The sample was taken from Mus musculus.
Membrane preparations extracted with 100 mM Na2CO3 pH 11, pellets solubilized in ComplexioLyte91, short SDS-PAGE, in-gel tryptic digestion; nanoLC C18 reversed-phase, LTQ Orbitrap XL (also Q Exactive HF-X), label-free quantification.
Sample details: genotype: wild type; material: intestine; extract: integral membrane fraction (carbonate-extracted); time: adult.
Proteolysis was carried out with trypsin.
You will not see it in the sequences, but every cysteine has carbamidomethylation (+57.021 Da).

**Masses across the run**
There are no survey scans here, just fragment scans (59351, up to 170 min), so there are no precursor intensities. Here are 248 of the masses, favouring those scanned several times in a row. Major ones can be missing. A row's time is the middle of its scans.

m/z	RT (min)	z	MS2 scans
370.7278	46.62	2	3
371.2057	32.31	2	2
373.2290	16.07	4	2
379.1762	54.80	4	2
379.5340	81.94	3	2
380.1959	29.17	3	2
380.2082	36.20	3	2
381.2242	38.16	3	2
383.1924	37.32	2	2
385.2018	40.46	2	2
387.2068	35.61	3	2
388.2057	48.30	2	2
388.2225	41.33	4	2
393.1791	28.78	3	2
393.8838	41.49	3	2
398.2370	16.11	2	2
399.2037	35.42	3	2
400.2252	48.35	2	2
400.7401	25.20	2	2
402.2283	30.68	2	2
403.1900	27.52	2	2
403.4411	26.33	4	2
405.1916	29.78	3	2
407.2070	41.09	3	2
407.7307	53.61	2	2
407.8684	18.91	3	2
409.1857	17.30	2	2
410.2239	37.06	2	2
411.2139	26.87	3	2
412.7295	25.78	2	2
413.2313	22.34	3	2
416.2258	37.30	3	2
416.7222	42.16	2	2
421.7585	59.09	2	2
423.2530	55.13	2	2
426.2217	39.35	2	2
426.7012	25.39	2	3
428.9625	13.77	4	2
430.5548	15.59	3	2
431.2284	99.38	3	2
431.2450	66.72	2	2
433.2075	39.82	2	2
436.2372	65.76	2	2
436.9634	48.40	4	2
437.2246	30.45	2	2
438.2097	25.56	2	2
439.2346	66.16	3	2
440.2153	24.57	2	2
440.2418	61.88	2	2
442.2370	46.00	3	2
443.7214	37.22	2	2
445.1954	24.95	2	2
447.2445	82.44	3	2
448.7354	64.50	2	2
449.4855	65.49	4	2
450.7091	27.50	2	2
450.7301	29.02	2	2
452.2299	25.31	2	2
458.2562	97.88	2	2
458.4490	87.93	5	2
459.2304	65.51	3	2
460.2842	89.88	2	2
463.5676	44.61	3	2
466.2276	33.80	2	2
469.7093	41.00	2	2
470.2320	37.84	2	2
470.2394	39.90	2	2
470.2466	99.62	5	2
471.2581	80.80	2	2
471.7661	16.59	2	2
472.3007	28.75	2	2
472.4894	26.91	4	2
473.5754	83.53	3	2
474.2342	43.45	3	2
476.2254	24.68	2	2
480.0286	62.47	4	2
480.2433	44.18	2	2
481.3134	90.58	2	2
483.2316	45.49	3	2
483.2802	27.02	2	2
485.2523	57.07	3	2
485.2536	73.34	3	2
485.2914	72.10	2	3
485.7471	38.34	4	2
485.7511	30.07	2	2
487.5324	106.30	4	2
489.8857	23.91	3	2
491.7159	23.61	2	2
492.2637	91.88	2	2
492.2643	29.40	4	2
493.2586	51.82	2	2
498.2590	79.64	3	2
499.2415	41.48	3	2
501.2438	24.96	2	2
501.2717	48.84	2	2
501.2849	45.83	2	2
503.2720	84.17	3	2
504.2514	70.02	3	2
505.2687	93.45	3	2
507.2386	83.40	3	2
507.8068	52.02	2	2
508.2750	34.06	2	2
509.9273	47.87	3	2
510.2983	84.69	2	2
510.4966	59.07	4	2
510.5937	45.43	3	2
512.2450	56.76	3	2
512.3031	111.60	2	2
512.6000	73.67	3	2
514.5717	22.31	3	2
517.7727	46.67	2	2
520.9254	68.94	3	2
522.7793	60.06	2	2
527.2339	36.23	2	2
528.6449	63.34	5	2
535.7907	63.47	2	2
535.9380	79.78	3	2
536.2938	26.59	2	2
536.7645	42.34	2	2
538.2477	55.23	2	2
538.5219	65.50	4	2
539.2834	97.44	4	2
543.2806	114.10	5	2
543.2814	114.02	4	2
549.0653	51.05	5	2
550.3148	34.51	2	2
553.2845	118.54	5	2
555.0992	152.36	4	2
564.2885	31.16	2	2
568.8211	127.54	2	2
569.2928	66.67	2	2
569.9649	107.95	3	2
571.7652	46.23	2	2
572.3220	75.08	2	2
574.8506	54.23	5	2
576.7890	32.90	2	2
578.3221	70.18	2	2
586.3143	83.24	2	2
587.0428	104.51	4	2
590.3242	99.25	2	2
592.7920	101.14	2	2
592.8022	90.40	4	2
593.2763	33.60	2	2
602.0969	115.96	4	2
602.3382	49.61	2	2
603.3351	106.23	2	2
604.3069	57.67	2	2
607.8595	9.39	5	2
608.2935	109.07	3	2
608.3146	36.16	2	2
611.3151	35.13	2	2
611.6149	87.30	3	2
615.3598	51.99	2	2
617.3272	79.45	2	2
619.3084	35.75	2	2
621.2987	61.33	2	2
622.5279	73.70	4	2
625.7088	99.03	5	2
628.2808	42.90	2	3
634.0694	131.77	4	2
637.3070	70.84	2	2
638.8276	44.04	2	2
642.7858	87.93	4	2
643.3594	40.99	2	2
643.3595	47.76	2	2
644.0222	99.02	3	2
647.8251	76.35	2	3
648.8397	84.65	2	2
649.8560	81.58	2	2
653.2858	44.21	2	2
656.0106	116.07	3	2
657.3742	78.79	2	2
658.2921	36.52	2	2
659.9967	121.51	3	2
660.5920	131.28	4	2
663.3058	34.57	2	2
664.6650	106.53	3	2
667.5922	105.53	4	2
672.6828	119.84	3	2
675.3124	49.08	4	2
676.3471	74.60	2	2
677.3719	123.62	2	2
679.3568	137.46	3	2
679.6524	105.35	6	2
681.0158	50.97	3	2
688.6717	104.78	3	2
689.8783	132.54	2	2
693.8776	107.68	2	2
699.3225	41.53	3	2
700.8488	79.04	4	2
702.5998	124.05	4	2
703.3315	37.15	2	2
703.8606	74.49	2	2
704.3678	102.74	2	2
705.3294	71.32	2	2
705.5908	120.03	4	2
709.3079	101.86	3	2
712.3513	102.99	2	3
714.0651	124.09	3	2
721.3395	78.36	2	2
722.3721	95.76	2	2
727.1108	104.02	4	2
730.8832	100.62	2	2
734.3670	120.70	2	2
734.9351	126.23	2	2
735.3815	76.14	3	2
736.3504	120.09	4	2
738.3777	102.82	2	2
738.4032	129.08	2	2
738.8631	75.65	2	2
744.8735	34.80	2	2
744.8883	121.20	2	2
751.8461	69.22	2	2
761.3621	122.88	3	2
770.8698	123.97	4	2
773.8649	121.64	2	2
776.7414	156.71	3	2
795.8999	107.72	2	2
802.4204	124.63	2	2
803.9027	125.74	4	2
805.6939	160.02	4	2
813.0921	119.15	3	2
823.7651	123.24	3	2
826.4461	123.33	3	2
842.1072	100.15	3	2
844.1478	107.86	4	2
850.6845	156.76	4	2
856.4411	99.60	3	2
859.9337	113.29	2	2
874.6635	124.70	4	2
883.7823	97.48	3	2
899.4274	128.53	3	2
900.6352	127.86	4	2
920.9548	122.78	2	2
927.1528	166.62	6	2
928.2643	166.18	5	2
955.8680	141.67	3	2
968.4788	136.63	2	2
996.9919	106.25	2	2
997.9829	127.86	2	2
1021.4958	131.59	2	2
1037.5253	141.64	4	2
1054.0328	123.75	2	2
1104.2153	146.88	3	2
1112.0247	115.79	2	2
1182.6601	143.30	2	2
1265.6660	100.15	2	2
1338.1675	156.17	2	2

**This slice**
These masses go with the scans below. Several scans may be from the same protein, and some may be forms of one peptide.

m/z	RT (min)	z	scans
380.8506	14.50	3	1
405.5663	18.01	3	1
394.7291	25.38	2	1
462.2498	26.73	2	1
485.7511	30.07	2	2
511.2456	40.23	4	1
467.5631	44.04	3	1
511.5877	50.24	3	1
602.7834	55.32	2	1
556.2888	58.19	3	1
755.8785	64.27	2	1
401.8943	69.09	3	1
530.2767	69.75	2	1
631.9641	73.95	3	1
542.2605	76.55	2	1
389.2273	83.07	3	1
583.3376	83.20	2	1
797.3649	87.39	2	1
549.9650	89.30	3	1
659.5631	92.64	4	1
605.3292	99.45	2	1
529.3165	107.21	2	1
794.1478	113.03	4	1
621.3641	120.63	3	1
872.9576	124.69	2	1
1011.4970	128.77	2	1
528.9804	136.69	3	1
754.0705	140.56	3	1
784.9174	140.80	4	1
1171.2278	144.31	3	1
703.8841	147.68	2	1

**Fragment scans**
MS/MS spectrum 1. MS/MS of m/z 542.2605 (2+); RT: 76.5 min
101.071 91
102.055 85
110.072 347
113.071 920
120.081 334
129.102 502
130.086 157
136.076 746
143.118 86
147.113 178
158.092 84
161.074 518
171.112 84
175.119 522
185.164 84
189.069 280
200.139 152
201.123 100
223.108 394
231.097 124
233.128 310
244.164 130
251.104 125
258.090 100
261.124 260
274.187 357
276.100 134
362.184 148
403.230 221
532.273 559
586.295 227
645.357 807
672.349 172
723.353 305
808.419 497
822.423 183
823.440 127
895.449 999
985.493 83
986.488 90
Peak assignments:
mz,ion
175.119,y1
274.187,y2
403.230,y3
532.273,y4
645.357,y5
808.419,y6
895.449,y7
189.069,b2
276.100,b3
158.092,y1-NH3
258.090,b3-H2O
161.074,a2
223.108,internal SY-CO
251.104,internal SY
102.055,E immonium
136.076,Y immonium
Proposed peptide: GMSYLEEVR
Confidence in the match: 0.99
Could also be: n/a
Protein: Receptor tyrosine-protein kinase erbB-2 (Erbb2, P70424)

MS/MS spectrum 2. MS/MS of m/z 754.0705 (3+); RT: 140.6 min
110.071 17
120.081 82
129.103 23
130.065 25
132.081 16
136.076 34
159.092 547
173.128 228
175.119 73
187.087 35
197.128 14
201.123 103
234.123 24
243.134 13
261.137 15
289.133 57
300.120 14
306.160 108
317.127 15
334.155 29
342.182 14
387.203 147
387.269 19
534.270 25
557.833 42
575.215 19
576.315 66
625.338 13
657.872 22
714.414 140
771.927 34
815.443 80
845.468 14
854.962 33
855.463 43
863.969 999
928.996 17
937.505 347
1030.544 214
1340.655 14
Peak assignments:
mz,ion
175.119,y1
387.269,y3
845.468,y7
557.833,y9²⁺
657.872,y11²⁺
714.414,y12²⁺
771.927,y13²⁺
815.443,y14²⁺
863.969,y15²⁺
937.505,y16²⁺
625.338,y16³⁺
1030.544,y17²⁺
201.123,b2
387.203,b3
534.270,b4
854.962,y15-H2O²⁺
855.463,y15-NH3²⁺
928.996,y16-NH3²⁺
173.128,a2
243.134,internal EL
300.120,internal PSD
306.160,internal WF-CO
334.155,internal WF
120.081,F immonium
159.092,W immonium
Proposed peptide: SLWFPSDLAELRELSEVLR
Confidence in the match: 0.99
Could also be: n/a
Protein: Transmembrane protein 41A (Tmem41a, Q9D8U2)

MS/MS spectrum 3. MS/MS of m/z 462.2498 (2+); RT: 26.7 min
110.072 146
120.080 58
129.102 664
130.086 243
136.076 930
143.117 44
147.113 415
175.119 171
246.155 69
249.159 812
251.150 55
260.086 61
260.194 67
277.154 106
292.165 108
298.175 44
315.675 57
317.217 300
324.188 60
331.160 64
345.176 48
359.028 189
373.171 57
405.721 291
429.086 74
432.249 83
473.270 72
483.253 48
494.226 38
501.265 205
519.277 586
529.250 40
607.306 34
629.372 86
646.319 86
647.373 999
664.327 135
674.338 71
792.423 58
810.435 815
Peak assignments: nothing assigned
Proposed peptide: not identified

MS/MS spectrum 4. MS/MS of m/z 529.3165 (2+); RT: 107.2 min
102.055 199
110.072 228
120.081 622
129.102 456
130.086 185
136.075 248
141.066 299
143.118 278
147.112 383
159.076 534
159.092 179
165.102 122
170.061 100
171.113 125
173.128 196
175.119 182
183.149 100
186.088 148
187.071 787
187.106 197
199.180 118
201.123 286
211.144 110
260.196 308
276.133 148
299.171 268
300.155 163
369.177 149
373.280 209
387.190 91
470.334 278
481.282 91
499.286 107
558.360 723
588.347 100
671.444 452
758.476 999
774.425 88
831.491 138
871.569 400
Peak assignments:
mz,ion
147.112,y1
260.196,y2
373.280,y3
558.360,y5
671.444,y6
758.476,y7
187.071,b2
300.155,b3
387.190,b4
129.102,y1-H2O
130.086,y1-NH3
369.177,b4-H2O
159.076,a2
143.118,internal IG-CO
171.113,internal IG
173.128,internal LS-CO
186.088,internal GQ
201.123,internal LS
299.171,internal IGQ
102.055,E immonium
Proposed peptide: GELSIGQLLK
Confidence in the match: 0.99
Could also be: n/a
Protein: Acyl-coenzyme A thioesterase 11 (Acot11, Q8VHQ9)

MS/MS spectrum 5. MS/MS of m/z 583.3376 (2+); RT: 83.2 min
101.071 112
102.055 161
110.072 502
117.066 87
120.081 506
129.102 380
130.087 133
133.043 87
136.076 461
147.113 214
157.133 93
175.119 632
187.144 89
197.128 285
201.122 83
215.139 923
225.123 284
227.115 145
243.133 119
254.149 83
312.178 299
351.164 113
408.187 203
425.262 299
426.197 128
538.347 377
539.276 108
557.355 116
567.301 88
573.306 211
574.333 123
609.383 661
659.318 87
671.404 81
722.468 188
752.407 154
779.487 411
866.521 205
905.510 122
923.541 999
Peak assignments:
mz,ion
175.119,y1
312.178,y2
425.262,y3
538.347,y4
609.383,y5
722.468,y6
779.487,y7
866.521,y8
923.541,y9
243.133,b2
225.123,b2-H2O
426.197,b5-H2O
539.276,b6-H2O
102.055,a1
215.139,a2
574.333,precursor-H2O²⁺
110.072,H immonium
Proposed peptide: ELGSGLALIHR
Confidence in the match: 0.99
Could also be: n/a
Protein: Receptor tyrosine-protein kinase erbB-2 (Erbb2, P70424)

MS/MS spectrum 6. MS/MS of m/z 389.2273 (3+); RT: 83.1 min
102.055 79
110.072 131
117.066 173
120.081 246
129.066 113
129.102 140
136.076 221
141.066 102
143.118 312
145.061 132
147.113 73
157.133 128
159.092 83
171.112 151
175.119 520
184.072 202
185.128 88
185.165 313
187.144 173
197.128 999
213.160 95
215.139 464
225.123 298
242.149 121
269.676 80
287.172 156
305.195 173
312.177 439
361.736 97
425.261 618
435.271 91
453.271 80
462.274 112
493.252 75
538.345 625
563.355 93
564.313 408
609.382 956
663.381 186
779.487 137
Same neutral mass as scan 5, at another charge and at about the same time. Shared peaks include that scan's y1, y2, y3, y4, y5 and y7.
Peak assignments:
mz,ion
175.119,y1
312.177,y2
425.261,y3
538.345,y4
269.676,y4²⁺
609.382,y5
305.195,y5²⁺
361.736,y6²⁺
779.487,y7
462.274,y9²⁺
453.271,y9-H2O²⁺
225.123,b2-H2O
102.055,a1
215.139,a2
117.066,internal GS-CO
143.118,internal LG-CO
145.061,internal GS
157.133,internal LA-CO
171.112,internal LG
185.128,internal LA
242.149,internal GLA
435.271,internal ALIH
110.072,H immonium
Proposed peptide: ELGSGLALIHR
Confidence in the match: 0.99
Could also be: n/a
Protein: Receptor tyrosine-protein kinase erbB-2 (Erbb2, P70424)

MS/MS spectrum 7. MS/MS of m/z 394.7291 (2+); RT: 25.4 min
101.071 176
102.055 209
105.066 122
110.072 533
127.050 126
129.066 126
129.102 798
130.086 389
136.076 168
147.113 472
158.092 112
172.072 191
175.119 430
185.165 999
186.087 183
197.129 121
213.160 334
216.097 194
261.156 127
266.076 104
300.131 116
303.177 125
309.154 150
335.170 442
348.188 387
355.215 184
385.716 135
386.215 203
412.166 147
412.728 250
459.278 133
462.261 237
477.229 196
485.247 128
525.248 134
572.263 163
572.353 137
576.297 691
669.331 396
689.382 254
Peak assignments:
mz,ion
147.113,y1
261.156,y2
348.188,y3
477.229,y4
576.297,y5
689.382,y6
213.160,b2
129.102,y1-H2O
130.086,y1-NH3
185.165,a2
386.215,precursor-NH3²⁺
102.055,E immonium
Proposed peptide: VLVESNK
Confidence in the match: 0.99
Could also be: n/a
Protein: Copper-transporting ATPase 1 (Atp7a, Q64430)

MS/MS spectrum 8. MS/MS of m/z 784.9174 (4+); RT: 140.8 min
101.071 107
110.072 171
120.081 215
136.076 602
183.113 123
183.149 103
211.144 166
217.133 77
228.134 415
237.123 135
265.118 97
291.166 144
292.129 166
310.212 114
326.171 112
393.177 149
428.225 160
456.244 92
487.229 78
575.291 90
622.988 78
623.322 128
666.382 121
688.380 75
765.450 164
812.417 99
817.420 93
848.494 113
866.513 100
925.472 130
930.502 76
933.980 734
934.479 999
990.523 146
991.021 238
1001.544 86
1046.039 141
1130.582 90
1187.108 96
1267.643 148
Peak assignments:
mz,ion
291.166,y3
428.225,y4
575.291,y5
688.380,y6
817.420,y7
930.502,y8
1001.544,y9
1130.582,y10
1267.643,y11
933.980,y16²⁺
622.988,y16³⁺
990.523,y17²⁺
228.134,b2
456.244,b4
666.382,b6
765.450,b7
925.472,y16-NH3²⁺
1046.039,y18-NH3²⁺
848.494,b8-H2O
183.149,internal PL-CO
211.144,internal PL
237.123,internal TY-CO
265.118,internal TY
292.129,internal YQ
310.212,internal PLV
326.171,internal IDP
393.177,internal TYQ
487.229,internal PFNQ
101.071,Q immonium
110.072,H immonium
120.081,F immonium
136.076,Y immonium
623.322,y16³⁺ iso1
934.479,y16²⁺ iso1
991.021,y17²⁺ iso1
Proposed peptide: INIDPLVTYQLPFNQLHEALELFHSGK
Confidence in the match: 0.99
Could also be: n/a
Protein: Alcohol dehydrogenase 6A (class V) (Adh6a, E9Q5Z6)

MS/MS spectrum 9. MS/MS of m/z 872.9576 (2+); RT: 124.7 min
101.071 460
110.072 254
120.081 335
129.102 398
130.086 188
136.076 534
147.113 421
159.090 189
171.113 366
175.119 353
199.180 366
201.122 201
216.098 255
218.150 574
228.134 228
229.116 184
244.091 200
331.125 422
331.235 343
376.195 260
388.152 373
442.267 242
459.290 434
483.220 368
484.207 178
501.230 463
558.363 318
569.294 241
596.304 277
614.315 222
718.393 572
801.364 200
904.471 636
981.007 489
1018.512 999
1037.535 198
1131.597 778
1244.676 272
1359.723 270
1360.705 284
Peak assignments:
mz,ion
147.113,y1
218.150,y2
331.235,y3
459.290,y4
558.363,y5
718.393,y6
904.471,y7
1018.512,y8
1131.597,y9
1244.676,y10
171.113,b2
501.230,b5
614.315,b6
129.102,y1-H2O
130.086,y1-NH3
201.122,y2-NH3
442.267,y4-NH3
483.220,b5-H2O
484.207,b5-NH3
596.304,b6-H2O
216.098,internal SQ
228.134,internal LN
229.116,internal DL
244.091,internal QD
331.125,internal SQD
101.071,Q immonium
159.090,W immonium
Proposed peptide: LGSQDLLNWCVQIAK
Confidence in the match: 0.99
Could also be: n/a
Protein: Receptor tyrosine-protein kinase erbB-2 (Erbb2, P70424)

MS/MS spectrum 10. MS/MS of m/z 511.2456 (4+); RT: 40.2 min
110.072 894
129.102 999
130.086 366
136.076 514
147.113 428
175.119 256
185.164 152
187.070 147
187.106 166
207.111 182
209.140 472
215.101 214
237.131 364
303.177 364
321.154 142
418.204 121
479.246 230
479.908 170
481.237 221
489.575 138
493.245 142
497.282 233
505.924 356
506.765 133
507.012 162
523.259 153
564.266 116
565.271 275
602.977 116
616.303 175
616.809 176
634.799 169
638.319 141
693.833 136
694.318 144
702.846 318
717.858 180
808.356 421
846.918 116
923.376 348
Peak assignments: nothing assigned
Proposed peptide: no confident match

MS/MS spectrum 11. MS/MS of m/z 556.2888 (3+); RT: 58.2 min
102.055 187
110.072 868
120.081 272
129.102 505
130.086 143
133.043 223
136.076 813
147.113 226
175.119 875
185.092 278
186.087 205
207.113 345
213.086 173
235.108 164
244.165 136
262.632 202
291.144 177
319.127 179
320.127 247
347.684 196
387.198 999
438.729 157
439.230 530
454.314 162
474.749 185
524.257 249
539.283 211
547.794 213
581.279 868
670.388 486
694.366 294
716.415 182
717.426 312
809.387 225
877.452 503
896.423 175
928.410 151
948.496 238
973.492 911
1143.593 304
Peak assignments:
mz,ion
175.119,y1
387.198,y3
524.257,y4
262.632,y4²⁺
581.279,y5
291.144,y5²⁺
694.366,y6
347.684,y6²⁺
809.387,y7
896.423,y8
454.314,b4
670.388,b6
973.492,b9
1143.593,b11
185.092,internal PD-CO
213.086,internal PD
102.055,E immonium
110.072,H immonium
Proposed peptide: RLALSETSDIGHPDR
Confidence in the match: 0.99
Could also be: n/a
Protein: Transmembrane protein 41A (Tmem41a, Q9D8U2)

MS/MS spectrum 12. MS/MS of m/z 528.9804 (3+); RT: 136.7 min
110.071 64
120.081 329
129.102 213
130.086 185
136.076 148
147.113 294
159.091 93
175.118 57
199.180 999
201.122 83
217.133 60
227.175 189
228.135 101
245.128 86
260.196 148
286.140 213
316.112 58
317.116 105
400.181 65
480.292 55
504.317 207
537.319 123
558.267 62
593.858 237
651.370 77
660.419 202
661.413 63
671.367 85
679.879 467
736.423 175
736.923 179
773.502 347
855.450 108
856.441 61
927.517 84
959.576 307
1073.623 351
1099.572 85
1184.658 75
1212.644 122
Peak assignments:
mz,ion
147.113,y1
260.196,y2
504.317,y4
660.419,y5
773.502,y6
959.576,y7
480.292,y7²⁺
1073.623,y8
537.319,y8²⁺
593.858,y9²⁺
651.370,y10²⁺
679.879,y11²⁺
736.423,y12²⁺
227.175,b2
129.102,y1-H2O
130.086,y1-NH3
671.367,y11-NH3²⁺
199.180,a2
217.133,internal PF-CO
228.135,internal IN
245.128,internal PF
286.140,internal LGD
400.181,internal GDIN
120.081,F immonium
159.091,W immonium
736.923,y12²⁺ iso1
Proposed peptide: LLGDINWLRPFLK
Confidence in the match: 0.99
Could also be: n/a
Protein: BC094435 protein (BC094435, Q0VGN5)

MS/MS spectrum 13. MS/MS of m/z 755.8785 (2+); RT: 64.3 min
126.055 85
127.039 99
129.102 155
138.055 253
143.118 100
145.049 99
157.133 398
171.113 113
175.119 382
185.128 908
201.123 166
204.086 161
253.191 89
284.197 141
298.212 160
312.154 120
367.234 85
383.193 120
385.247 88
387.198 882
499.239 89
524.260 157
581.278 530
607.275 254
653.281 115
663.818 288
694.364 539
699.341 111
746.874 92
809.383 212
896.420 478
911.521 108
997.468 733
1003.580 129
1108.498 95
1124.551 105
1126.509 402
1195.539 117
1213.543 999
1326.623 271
Compared with scan 11, the neutral mass is about 156.10 Da lighter. Recurring here: scan 11's y1, y3, y4, y5, y6, y7 and y8. Moved by the same mass: scan 11's b4 to 298.212 (b3 here).
Peak assignments:
mz,ion
175.119,y1
387.198,y3
524.260,y4
581.278,y5
694.364,y6
809.383,y7
896.420,y8
997.468,y9
499.239,y9²⁺
1126.509,y10
1213.543,y11
607.275,y11²⁺
1326.623,y12
663.818,y12²⁺
699.341,y13²⁺
185.128,b2
298.212,b3
385.247,b4
1124.551,b11
1108.498,y10-H2O
1195.539,y11-H2O
367.234,b4-H2O
157.133,a2
746.874,precursor-H2O²⁺
143.118,internal IG-CO
171.113,internal IG
201.123,internal LS
Proposed peptide: LALSETSDIGHPDR
Confidence in the match: 0.99
Could also be: n/a
Protein: Transmembrane protein 41A (Tmem41a, Q9D8U2)

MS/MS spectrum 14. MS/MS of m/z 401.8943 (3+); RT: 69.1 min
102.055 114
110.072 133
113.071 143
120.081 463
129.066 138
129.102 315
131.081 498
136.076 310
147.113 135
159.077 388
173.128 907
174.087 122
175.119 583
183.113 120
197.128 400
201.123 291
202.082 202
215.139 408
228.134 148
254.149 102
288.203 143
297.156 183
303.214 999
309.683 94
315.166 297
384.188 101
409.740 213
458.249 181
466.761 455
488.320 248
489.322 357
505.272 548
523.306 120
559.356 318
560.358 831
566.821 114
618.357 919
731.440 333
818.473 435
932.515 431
Peak assignments:
mz,ion
175.119,y1
303.214,y2
505.272,y4
618.357,y5
309.683,y5²⁺
731.440,y6
818.473,y7
409.740,y7²⁺
932.515,y8
466.761,y8²⁺
523.306,y9²⁺
566.821,y10²⁺
159.077,b2
458.249,y8-NH3²⁺
254.149,b3-H2O
131.081,a2
173.128,internal SI-CO
174.087,internal NS-CO
183.113,internal SI-H2O
201.123,internal SI
202.082,internal NS
228.134,internal IN
297.156,internal SIN-H2O
315.166,internal SIN
Proposed peptide: ASINSLLSDKR
Confidence in the match: 0.99
Could also be: n/a
Protein: Copper-transporting ATPase 1 (Atp7a, Q64430)

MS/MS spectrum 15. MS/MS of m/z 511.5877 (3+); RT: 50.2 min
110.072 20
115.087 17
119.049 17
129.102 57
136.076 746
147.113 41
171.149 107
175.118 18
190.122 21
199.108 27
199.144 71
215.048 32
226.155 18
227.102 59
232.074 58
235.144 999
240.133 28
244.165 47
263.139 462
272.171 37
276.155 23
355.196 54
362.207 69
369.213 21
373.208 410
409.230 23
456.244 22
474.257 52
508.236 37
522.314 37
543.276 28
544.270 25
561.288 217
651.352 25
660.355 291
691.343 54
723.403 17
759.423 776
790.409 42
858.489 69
Peak assignments:
mz,ion
175.118,y1
272.171,y2
409.230,y3
522.314,y4
651.352,y5
226.155,b2
110.072,H immonium
136.076,Y immonium
Proposed peptide: KPTYDNYELHPR
Confidence in the match: 0.99
Could also be: n/a
Protein: Copper-transporting ATPase 1 (Atp7a, Q64430)
Further peaks fit a co-eluting peptide: YVVVSTPEK/2 at m/z 511.28, with y1 147.113, b2 263.139, y2 276.155, b3 362.207, y3 373.208, y4 474.257, y5 561.288, y6 660.355, y7 759.423, y8 858.489

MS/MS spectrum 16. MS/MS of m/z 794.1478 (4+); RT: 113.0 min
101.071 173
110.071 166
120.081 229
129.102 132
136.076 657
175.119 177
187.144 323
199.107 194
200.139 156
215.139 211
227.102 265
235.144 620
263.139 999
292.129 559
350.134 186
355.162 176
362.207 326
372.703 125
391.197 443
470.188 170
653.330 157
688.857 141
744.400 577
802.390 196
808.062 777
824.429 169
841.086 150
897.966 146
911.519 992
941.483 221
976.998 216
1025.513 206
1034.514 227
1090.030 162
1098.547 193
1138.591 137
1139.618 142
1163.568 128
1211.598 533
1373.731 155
Peak assignments:
mz,ion
175.119,y1
744.400,y7
372.703,y7²⁺
1025.513,y10
1138.591,y11
688.857,y13²⁺
824.429,y16²⁺
897.966,y17²⁺
941.483,y18²⁺
976.998,y19²⁺
1034.514,y20²⁺
1098.547,y21²⁺
1211.598,y23²⁺
808.062,y23³⁺
841.086,y24³⁺
263.139,b2
362.207,b3
653.330,b5
1090.030,y21-NH3²⁺
235.144,a2
187.144,internal TL-CO
199.107,internal PE-CO
215.139,internal TL
227.102,internal PE
292.129,internal YQ
355.162,internal PEQ
391.197,internal VYQ
470.188,internal PEQD
101.071,Q immonium
110.071,H immonium
120.081,F immonium
136.076,Y immonium
Proposed peptide: VYVYQVPEQDASFSLAHTLSGHPGLTNSR
Confidence in the match: 0.99
Could also be: n/a
Protein: Integrin alpha-E (Itgae, Q60677)

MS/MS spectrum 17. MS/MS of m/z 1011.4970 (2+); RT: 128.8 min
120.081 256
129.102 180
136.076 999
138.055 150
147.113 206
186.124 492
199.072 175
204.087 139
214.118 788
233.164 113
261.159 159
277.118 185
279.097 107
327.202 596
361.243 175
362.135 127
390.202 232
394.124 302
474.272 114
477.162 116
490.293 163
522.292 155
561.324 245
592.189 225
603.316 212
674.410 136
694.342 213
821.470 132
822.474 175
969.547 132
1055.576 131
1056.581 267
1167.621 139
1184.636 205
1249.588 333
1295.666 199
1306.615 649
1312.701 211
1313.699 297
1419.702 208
Peak assignments: nothing assigned
Proposed peptide: no confident match

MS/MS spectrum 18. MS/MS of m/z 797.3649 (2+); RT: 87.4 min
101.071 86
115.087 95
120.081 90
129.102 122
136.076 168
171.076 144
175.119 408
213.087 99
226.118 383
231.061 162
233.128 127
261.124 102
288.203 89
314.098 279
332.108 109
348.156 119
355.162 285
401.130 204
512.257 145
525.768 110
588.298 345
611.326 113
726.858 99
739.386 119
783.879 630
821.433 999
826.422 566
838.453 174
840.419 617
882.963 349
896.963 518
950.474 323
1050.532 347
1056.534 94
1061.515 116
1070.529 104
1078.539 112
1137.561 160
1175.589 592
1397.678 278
Peak assignments:
mz,ion
175.119,y1
288.203,y2
821.433,y6
950.474,y7
1078.539,y8
1175.589,y9
588.298,y9²⁺
231.061,b2
332.108,b3
1061.515,y8-NH3
314.098,b3-H2O
401.130,b4-H2O
355.162,internal PQE
101.071,Q immonium
136.076,Y immonium
Proposed peptide: DDTSPQEPCYLLR
Confidence in the match: 0.99
Could also be: n/a
Protein: ST3 beta-galactoside alpha-2,3-sialyltransferase 4 (St3gal4, A0A1L1SUJ7)
Further peaks fit a co-eluting peptide: RPEIPTEQSREENLIPYSPDVQVHAER/4 at m/z 798.15, with y4 512.257, y5 611.326, y6 739.386, y7 838.453, y9 1050.532, y10 1137.561, y12 1397.678

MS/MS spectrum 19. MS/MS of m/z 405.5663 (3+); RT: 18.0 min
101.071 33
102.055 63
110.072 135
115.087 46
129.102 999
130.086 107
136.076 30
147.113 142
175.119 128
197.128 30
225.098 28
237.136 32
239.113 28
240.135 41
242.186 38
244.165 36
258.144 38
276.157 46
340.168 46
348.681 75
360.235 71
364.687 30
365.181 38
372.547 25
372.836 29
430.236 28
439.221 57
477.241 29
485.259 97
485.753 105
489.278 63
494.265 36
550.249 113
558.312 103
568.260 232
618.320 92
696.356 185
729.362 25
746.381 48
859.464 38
Peak assignments:
mz,ion
175.119,y1
360.235,y3
489.278,y4
618.320,y5
746.381,y6
859.464,y7
430.236,y7²⁺
494.265,y8²⁺
558.312,y9²⁺
372.547,y9³⁺
364.687,y6-H2O²⁺
365.181,y6-NH3²⁺
485.259,y8-H2O²⁺
485.753,y8-NH3²⁺
101.071,Q immonium
102.055,E immonium
Proposed peptide: VKQLQEEGKR
Confidence in the match: 0.99
Could also be: n/a
Protein: Copper-transporting ATPase 1 (Atp7a, Q64430)

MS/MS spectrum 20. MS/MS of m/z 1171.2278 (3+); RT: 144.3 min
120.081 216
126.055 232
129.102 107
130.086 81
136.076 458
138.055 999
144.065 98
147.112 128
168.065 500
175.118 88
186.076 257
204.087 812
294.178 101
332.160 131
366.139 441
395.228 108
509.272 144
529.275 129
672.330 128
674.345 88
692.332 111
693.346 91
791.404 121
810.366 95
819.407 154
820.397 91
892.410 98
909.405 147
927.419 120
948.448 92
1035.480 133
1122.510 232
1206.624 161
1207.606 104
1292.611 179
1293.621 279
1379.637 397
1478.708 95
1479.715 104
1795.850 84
Peak assignments:
mz,ion
147.112,y1
294.178,y2
395.228,y3
509.272,y4
672.330,y5
819.407,y6
948.448,y7
1035.480,y8
1122.510,y9
1292.611,y11
1379.637,y12
1478.708,y13
927.419,b8
129.102,y1-H2O
130.086,y1-NH3
332.160,b3-H2O
909.405,b8-H2O
529.275,internal PGFLN
120.081,F immonium
136.076,Y immonium
1293.621,y11 iso1
1479.715,y13 iso1
Proposed peptide: VSYYNQATPGFLNYVTTNVSGLSSEFYNTFK
Confidence in the match: 0.90
Could also be: n/a
Protein: Acyl-coenzyme A thioesterase 11 (Acot11, Q8VHQ9)

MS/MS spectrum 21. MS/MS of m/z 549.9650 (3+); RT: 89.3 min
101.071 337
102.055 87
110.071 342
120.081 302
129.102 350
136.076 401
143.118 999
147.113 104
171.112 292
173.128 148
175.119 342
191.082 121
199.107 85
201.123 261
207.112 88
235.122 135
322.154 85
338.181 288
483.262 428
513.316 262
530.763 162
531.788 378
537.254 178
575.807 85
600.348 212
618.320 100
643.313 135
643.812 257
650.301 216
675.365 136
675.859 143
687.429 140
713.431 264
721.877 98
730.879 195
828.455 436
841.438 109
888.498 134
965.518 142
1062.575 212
Peak assignments:
mz,ion
175.119,y1
513.316,y4
600.348,y5
713.431,y6
828.455,y7
965.518,y8
483.262,y8²⁺
1062.575,y9
531.788,y9²⁺
675.365,y12²⁺
171.112,b2
730.879,y13-NH3²⁺
143.118,a2
173.128,internal SL-CO
201.123,internal SL
322.154,internal SPH
101.071,Q immonium
110.071,H immonium
Proposed peptide: GLQSLSPHDLSPLQR
Confidence in the match: 0.99
Could also be: n/a
Protein: Receptor tyrosine-protein kinase erbB-2 (Erbb2, P70424)

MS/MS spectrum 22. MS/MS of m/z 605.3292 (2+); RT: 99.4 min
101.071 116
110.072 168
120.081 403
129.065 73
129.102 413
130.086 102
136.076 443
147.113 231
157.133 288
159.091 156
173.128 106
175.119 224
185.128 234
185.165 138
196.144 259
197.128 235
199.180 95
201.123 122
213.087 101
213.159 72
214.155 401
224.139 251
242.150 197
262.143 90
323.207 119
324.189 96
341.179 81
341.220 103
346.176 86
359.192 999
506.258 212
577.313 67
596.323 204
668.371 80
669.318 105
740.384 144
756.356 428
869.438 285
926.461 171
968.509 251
Peak assignments:
mz,ion
147.113,y1
262.143,y2
359.192,y3
506.258,y4
669.318,y5
756.356,y6
869.438,y7
968.509,y8
242.150,b2
341.220,b3
129.102,y1-H2O
130.086,y1-NH3
341.179,y3-H2O
224.139,b2-H2O
323.207,b3-H2O
324.189,b3-NH3
101.071,a1
214.155,a2
596.323,precursor-H2O²⁺
173.128,internal IS-CO
185.165,internal LV-CO
201.123,internal IS
213.087,internal PD
213.159,internal LV
120.081,F immonium
136.076,Y immonium
Proposed peptide: QLVISYFPDK
Confidence in the match: 0.99
Could also be: n/a
Protein: Transmembrane protein 41A (Tmem41a, Q9D8U2)

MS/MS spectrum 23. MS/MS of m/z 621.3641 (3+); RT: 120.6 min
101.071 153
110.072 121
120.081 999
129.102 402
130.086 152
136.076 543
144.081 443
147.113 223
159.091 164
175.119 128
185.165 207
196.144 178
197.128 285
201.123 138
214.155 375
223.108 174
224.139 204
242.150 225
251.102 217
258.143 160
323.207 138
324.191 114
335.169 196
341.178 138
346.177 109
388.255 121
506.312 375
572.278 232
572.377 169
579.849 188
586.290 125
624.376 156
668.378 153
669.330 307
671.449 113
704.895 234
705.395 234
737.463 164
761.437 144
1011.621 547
Relative to scan 22, this peptide measures about 652.43 Da heavier. Shared peaks include that scan's b2 and y1. Shifted by that mass: that scan's y3 to 1011.621 (y9 here).
Peak assignments:
mz,ion
147.113,y1
388.255,y3
572.377,y5
671.449,y6
1011.621,y9
506.312,y9²⁺
579.849,y10²⁺
704.895,y12²⁺
761.437,y13²⁺
242.150,b2
129.102,y1-H2O
130.086,y1-NH3
258.143,y2-NH3
224.139,b2-H2O
323.207,b3-H2O
324.191,b3-NH3
101.071,a1
214.155,a2
201.123,internal IS
223.108,internal SY-CO
251.102,internal SY
624.376,internal PDKVAL
120.081,F immonium
136.076,Y immonium
705.395,y12²⁺ iso1
Proposed peptide: QLVISYFPDKVALLQK
Confidence in the match: 0.99
Could also be: n/a
Protein: Transmembrane protein 41A (Tmem41a, Q9D8U2)

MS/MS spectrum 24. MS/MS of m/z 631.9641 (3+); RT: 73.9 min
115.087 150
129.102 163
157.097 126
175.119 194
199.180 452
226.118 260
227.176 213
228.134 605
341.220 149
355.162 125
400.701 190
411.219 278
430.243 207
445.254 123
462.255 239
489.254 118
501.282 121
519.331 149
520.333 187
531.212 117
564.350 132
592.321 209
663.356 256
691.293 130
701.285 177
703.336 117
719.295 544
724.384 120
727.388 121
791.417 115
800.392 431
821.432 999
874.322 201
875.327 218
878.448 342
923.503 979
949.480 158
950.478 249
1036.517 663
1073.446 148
Against scan 18, the neutral mass is about 300.16 Da heavier. Shared peaks include scan 18's y1, y6 and y7. Shifted by that mass: scan 18's b2 to 531.212 (b5 here).
Peak assignments:
mz,ion
175.119,y1
564.350,y4
724.384,y5
821.432,y6
411.219,y6²⁺
950.478,y7
531.212,b5
719.295,b7
1073.446,b10
701.285,b7-H2O
355.162,internal PQE
Proposed peptide: GSRDDTSPQEPCYLLR
Confidence in the match: 0.90
Could also be: n/a
Protein: ST3 beta-galactoside alpha-2,3-sialyltransferase 4 (St3gal4, A0A1L1SUJ7)
Further peaks fit a co-eluting peptide: LLSASQAFAAQR/2 at m/z 631.85, with b2 227.176, y4 445.254, y5 592.321, y6 663.356, y7 791.417, y8 878.448, y9 949.480, y10 1036.517

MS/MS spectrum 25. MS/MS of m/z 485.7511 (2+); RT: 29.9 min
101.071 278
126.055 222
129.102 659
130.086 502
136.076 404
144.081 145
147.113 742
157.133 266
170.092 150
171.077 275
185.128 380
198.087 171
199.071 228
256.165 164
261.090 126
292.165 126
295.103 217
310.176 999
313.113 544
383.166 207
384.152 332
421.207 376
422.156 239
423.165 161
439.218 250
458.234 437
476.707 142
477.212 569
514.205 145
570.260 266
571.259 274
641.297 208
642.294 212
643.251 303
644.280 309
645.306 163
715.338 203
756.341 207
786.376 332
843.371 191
Peak assignments:
mz,ion
458.234,y4
715.338,y7
786.376,y8
185.128,b2
256.165,b3
157.133,a2
Proposed peptide: LAAAGEPEGR
Confidence in the match: 0.90
Could also be: n/a
Protein: Transmembrane protein 41A (Tmem41a, Q9D8U2)

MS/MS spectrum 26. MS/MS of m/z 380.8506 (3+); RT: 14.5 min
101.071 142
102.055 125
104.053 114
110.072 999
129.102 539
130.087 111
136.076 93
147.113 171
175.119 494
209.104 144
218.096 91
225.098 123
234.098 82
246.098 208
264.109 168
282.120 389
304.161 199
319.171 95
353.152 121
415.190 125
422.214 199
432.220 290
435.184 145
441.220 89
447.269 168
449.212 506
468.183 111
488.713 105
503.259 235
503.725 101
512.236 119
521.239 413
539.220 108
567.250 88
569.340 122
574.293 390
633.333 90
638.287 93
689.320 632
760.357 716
Peak assignments:
mz,ion
175.119,y1
304.161,y2
432.220,y3
503.259,y4
574.293,y5
689.320,y6
760.357,y7
449.212,y8²⁺
521.239,y10²⁺
567.250,b6
638.287,b7
415.190,y3-NH3
512.236,y10-H2O²⁺
129.102,a2
209.104,internal HA
225.098,internal SH
264.109,internal GSH-H2O
282.120,internal GSH
101.071,Q immonium
102.055,E immonium
110.072,H immonium
Proposed peptide: VGSHADAAQER
Confidence in the match: 0.99
Could also be: n/a
Protein: Caveolae-associated protein 3 (Cavin3, Q91VJ2)

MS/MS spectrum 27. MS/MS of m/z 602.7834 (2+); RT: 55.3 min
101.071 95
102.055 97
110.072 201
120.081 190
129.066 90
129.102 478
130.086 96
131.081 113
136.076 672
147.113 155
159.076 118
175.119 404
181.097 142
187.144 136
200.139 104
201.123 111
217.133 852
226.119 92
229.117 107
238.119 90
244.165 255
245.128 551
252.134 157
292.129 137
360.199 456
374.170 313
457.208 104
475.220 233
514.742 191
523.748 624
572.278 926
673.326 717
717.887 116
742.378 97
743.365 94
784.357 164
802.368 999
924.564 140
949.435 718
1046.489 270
Peak assignments:
mz,ion
175.119,y1
360.199,y3
572.278,y5
673.326,y6
802.368,y7
949.435,y8
1046.489,y9
523.748,y9²⁺
159.076,b2
784.357,y7-H2O
514.742,y9-H2O²⁺
238.119,b3-H2O
131.081,a2
217.133,internal PF-CO
245.128,internal PF
374.170,internal PFE
475.220,internal TPFE
101.071,Q immonium
102.055,E immonium
120.081,F immonium
Proposed peptide: GTPFETPDQGR
Confidence in the match: 0.99
Could also be: n/a
Protein: ORM1-like protein 1 (Ormdl1, Q921I0)

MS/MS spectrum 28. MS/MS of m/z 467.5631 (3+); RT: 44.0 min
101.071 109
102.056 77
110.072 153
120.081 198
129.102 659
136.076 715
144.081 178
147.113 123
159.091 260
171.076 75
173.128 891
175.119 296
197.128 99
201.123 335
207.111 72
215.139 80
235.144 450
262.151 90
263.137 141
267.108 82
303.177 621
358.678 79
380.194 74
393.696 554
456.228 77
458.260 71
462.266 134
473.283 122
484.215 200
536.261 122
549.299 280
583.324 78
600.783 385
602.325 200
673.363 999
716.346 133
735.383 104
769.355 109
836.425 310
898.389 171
Peak assignments:
mz,ion
175.119,y1
303.177,y2
393.696,y6²⁺
536.261,y9²⁺
600.783,y10²⁺
201.123,b2
769.355,y6-NH3
173.128,a2
484.215,internal DPDR
101.071,Q immonium
102.056,E immonium
Proposed peptide: TVELGDPDRDQR
Confidence in the match: 0.90
Could also be: n/a
Protein: Death domain-containing membrane protein NRADD (Nradd, Q8CJ26)

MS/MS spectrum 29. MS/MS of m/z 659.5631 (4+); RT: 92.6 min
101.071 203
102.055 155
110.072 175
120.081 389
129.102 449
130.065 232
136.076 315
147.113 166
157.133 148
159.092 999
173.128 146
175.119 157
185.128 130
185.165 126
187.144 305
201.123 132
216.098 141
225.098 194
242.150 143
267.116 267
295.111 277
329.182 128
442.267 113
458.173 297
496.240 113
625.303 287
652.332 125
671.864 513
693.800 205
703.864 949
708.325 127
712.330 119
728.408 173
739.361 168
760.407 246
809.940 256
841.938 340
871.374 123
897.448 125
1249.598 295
Peak assignments: nothing assigned
Proposed peptide: none found

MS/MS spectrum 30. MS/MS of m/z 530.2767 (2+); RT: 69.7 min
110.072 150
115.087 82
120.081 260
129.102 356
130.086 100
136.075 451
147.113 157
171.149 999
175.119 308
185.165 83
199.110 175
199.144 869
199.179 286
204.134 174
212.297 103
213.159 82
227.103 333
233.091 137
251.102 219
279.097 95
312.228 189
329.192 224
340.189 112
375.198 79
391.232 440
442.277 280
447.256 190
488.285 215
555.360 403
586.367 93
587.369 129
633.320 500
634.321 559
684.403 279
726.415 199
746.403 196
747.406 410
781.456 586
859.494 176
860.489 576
Peak assignments:
mz,ion
175.119,y1
329.192,y3
442.277,y4
555.360,y5
684.403,y6
781.456,y7
391.232,y7²⁺
279.097,b2
251.102,a2
340.189,internal PEI
136.075,Y immonium
Proposed peptide: YDPEIIGPR
Confidence in the match: 0.99
Could also be: n/a
Protein: Copper-transporting ATPase 1 (Atp7a, Q64430)
Further peaks fit a co-eluting peptide: VVLIGESGVGK/2 at m/z 529.32, with y1 147.113, b2 199.144, y2 204.134, b3 312.228, y5 447.256, y7 633.320, y8 746.403, y9 859.494

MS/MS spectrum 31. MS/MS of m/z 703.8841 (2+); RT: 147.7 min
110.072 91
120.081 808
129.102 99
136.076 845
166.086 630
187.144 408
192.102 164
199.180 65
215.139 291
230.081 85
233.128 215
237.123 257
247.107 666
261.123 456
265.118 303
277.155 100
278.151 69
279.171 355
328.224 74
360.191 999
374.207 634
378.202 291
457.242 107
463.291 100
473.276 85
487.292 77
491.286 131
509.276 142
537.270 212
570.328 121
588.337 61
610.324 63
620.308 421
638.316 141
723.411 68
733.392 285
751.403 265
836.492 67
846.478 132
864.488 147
Peak assignments: nothing assigned
Proposed peptide: unassigned

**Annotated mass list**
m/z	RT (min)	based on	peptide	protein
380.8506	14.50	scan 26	VGSHADAAQER	Cavin3
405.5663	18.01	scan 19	VKQLQEEGKR	Atp7a
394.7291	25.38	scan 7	VLVESNK	Atp7a
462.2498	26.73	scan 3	unlabelled	-
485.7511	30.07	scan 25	LAAAGEPEGR	Tmem41a
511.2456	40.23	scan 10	unlabelled	-
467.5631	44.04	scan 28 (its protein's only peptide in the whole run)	TVELGDPDRDQR	Nradd (rests on one peptide)
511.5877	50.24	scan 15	KPTYDNYELHPR	Atp7a
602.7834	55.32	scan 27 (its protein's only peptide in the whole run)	GTPFETPDQGR	Ormdl1 (rests on one peptide)
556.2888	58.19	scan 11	RLALSETSDIGHPDR	Tmem41a
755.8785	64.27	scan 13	LALSETSDIGHPDR	Tmem41a
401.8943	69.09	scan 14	ASINSLLSDKR	Atp7a
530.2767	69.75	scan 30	YDPEIIGPR	Atp7a
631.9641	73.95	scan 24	GSRDDTSPQEPCYLLR	St3gal4
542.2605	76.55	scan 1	GMSYLEEVR	Erbb2
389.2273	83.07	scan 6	ELGSGLALIHR	Erbb2
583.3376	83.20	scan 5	ELGSGLALIHR	Erbb2
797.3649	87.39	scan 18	DDTSPQEPCYLLR	St3gal4
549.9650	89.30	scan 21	GLQSLSPHDLSPLQR	Erbb2
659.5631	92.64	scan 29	unlabelled	-
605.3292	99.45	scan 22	QLVISYFPDK	Tmem41a
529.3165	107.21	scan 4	GELSIGQLLK	Acot11
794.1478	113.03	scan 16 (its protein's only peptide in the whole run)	VYVYQVPEQDASFSLAHTLSGHPGLTNSR	Itgae (rests on one peptide)
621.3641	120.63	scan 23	QLVISYFPDKVALLQK	Tmem41a
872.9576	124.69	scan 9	LGSQDLLNWCVQIAK	Erbb2
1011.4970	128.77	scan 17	unlabelled	-
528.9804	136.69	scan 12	LLGDINWLRPFLK	BC094435 protein (Q0VGN5)
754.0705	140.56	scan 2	SLWFPSDLAELRELSEVLR	Tmem41a
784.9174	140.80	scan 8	INIDPLVTYQLPFNQLHEALELFHSGK	Adh6a
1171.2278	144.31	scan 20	VSYYNQATPGFLNYVTTNVSGLSSEFYNTFK	Acot11
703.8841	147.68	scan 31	unlabelled	-

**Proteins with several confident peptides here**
- Scans 1, 5, 6, 9 and 21: 4 peptides of Receptor tyrosine-protein kinase erbB-2 (Erbb2, P70424). These scans cover residues 461-471, 818-841 and 1098-1112 of its 1256 residues.
- Scans 2, 11, 13, 22, 23 and 25: 6 peptides of Transmembrane protein 41A (Tmem41a, Q9D8U2). These scans cover residues 31-59, 129-144 and 246-260 of its 264 residues.
- Scans 4 and 20: 2 peptides of Acyl-coenzyme A thioesterase 11 (Acot11, Q8VHQ9). These scans cover residues 64-73 and 544-574 of its 594 residues.
- Scans 7, 14, 15, 19 and 30: 5 peptides of Copper-transporting ATPase 1 (Atp7a, Q64430). These scans cover residues 599-607, 1052-1058, 1277-1286, 1403-1414 and 1453-1463 of its 1491 residues.
- Scans 18 and 24: 2 peptides of ST3 beta-galactoside alpha-2,3-sialyltransferase 4 (St3gal4, A0A1L1SUJ7). These scans cover residues 21-36 of its 181 residues.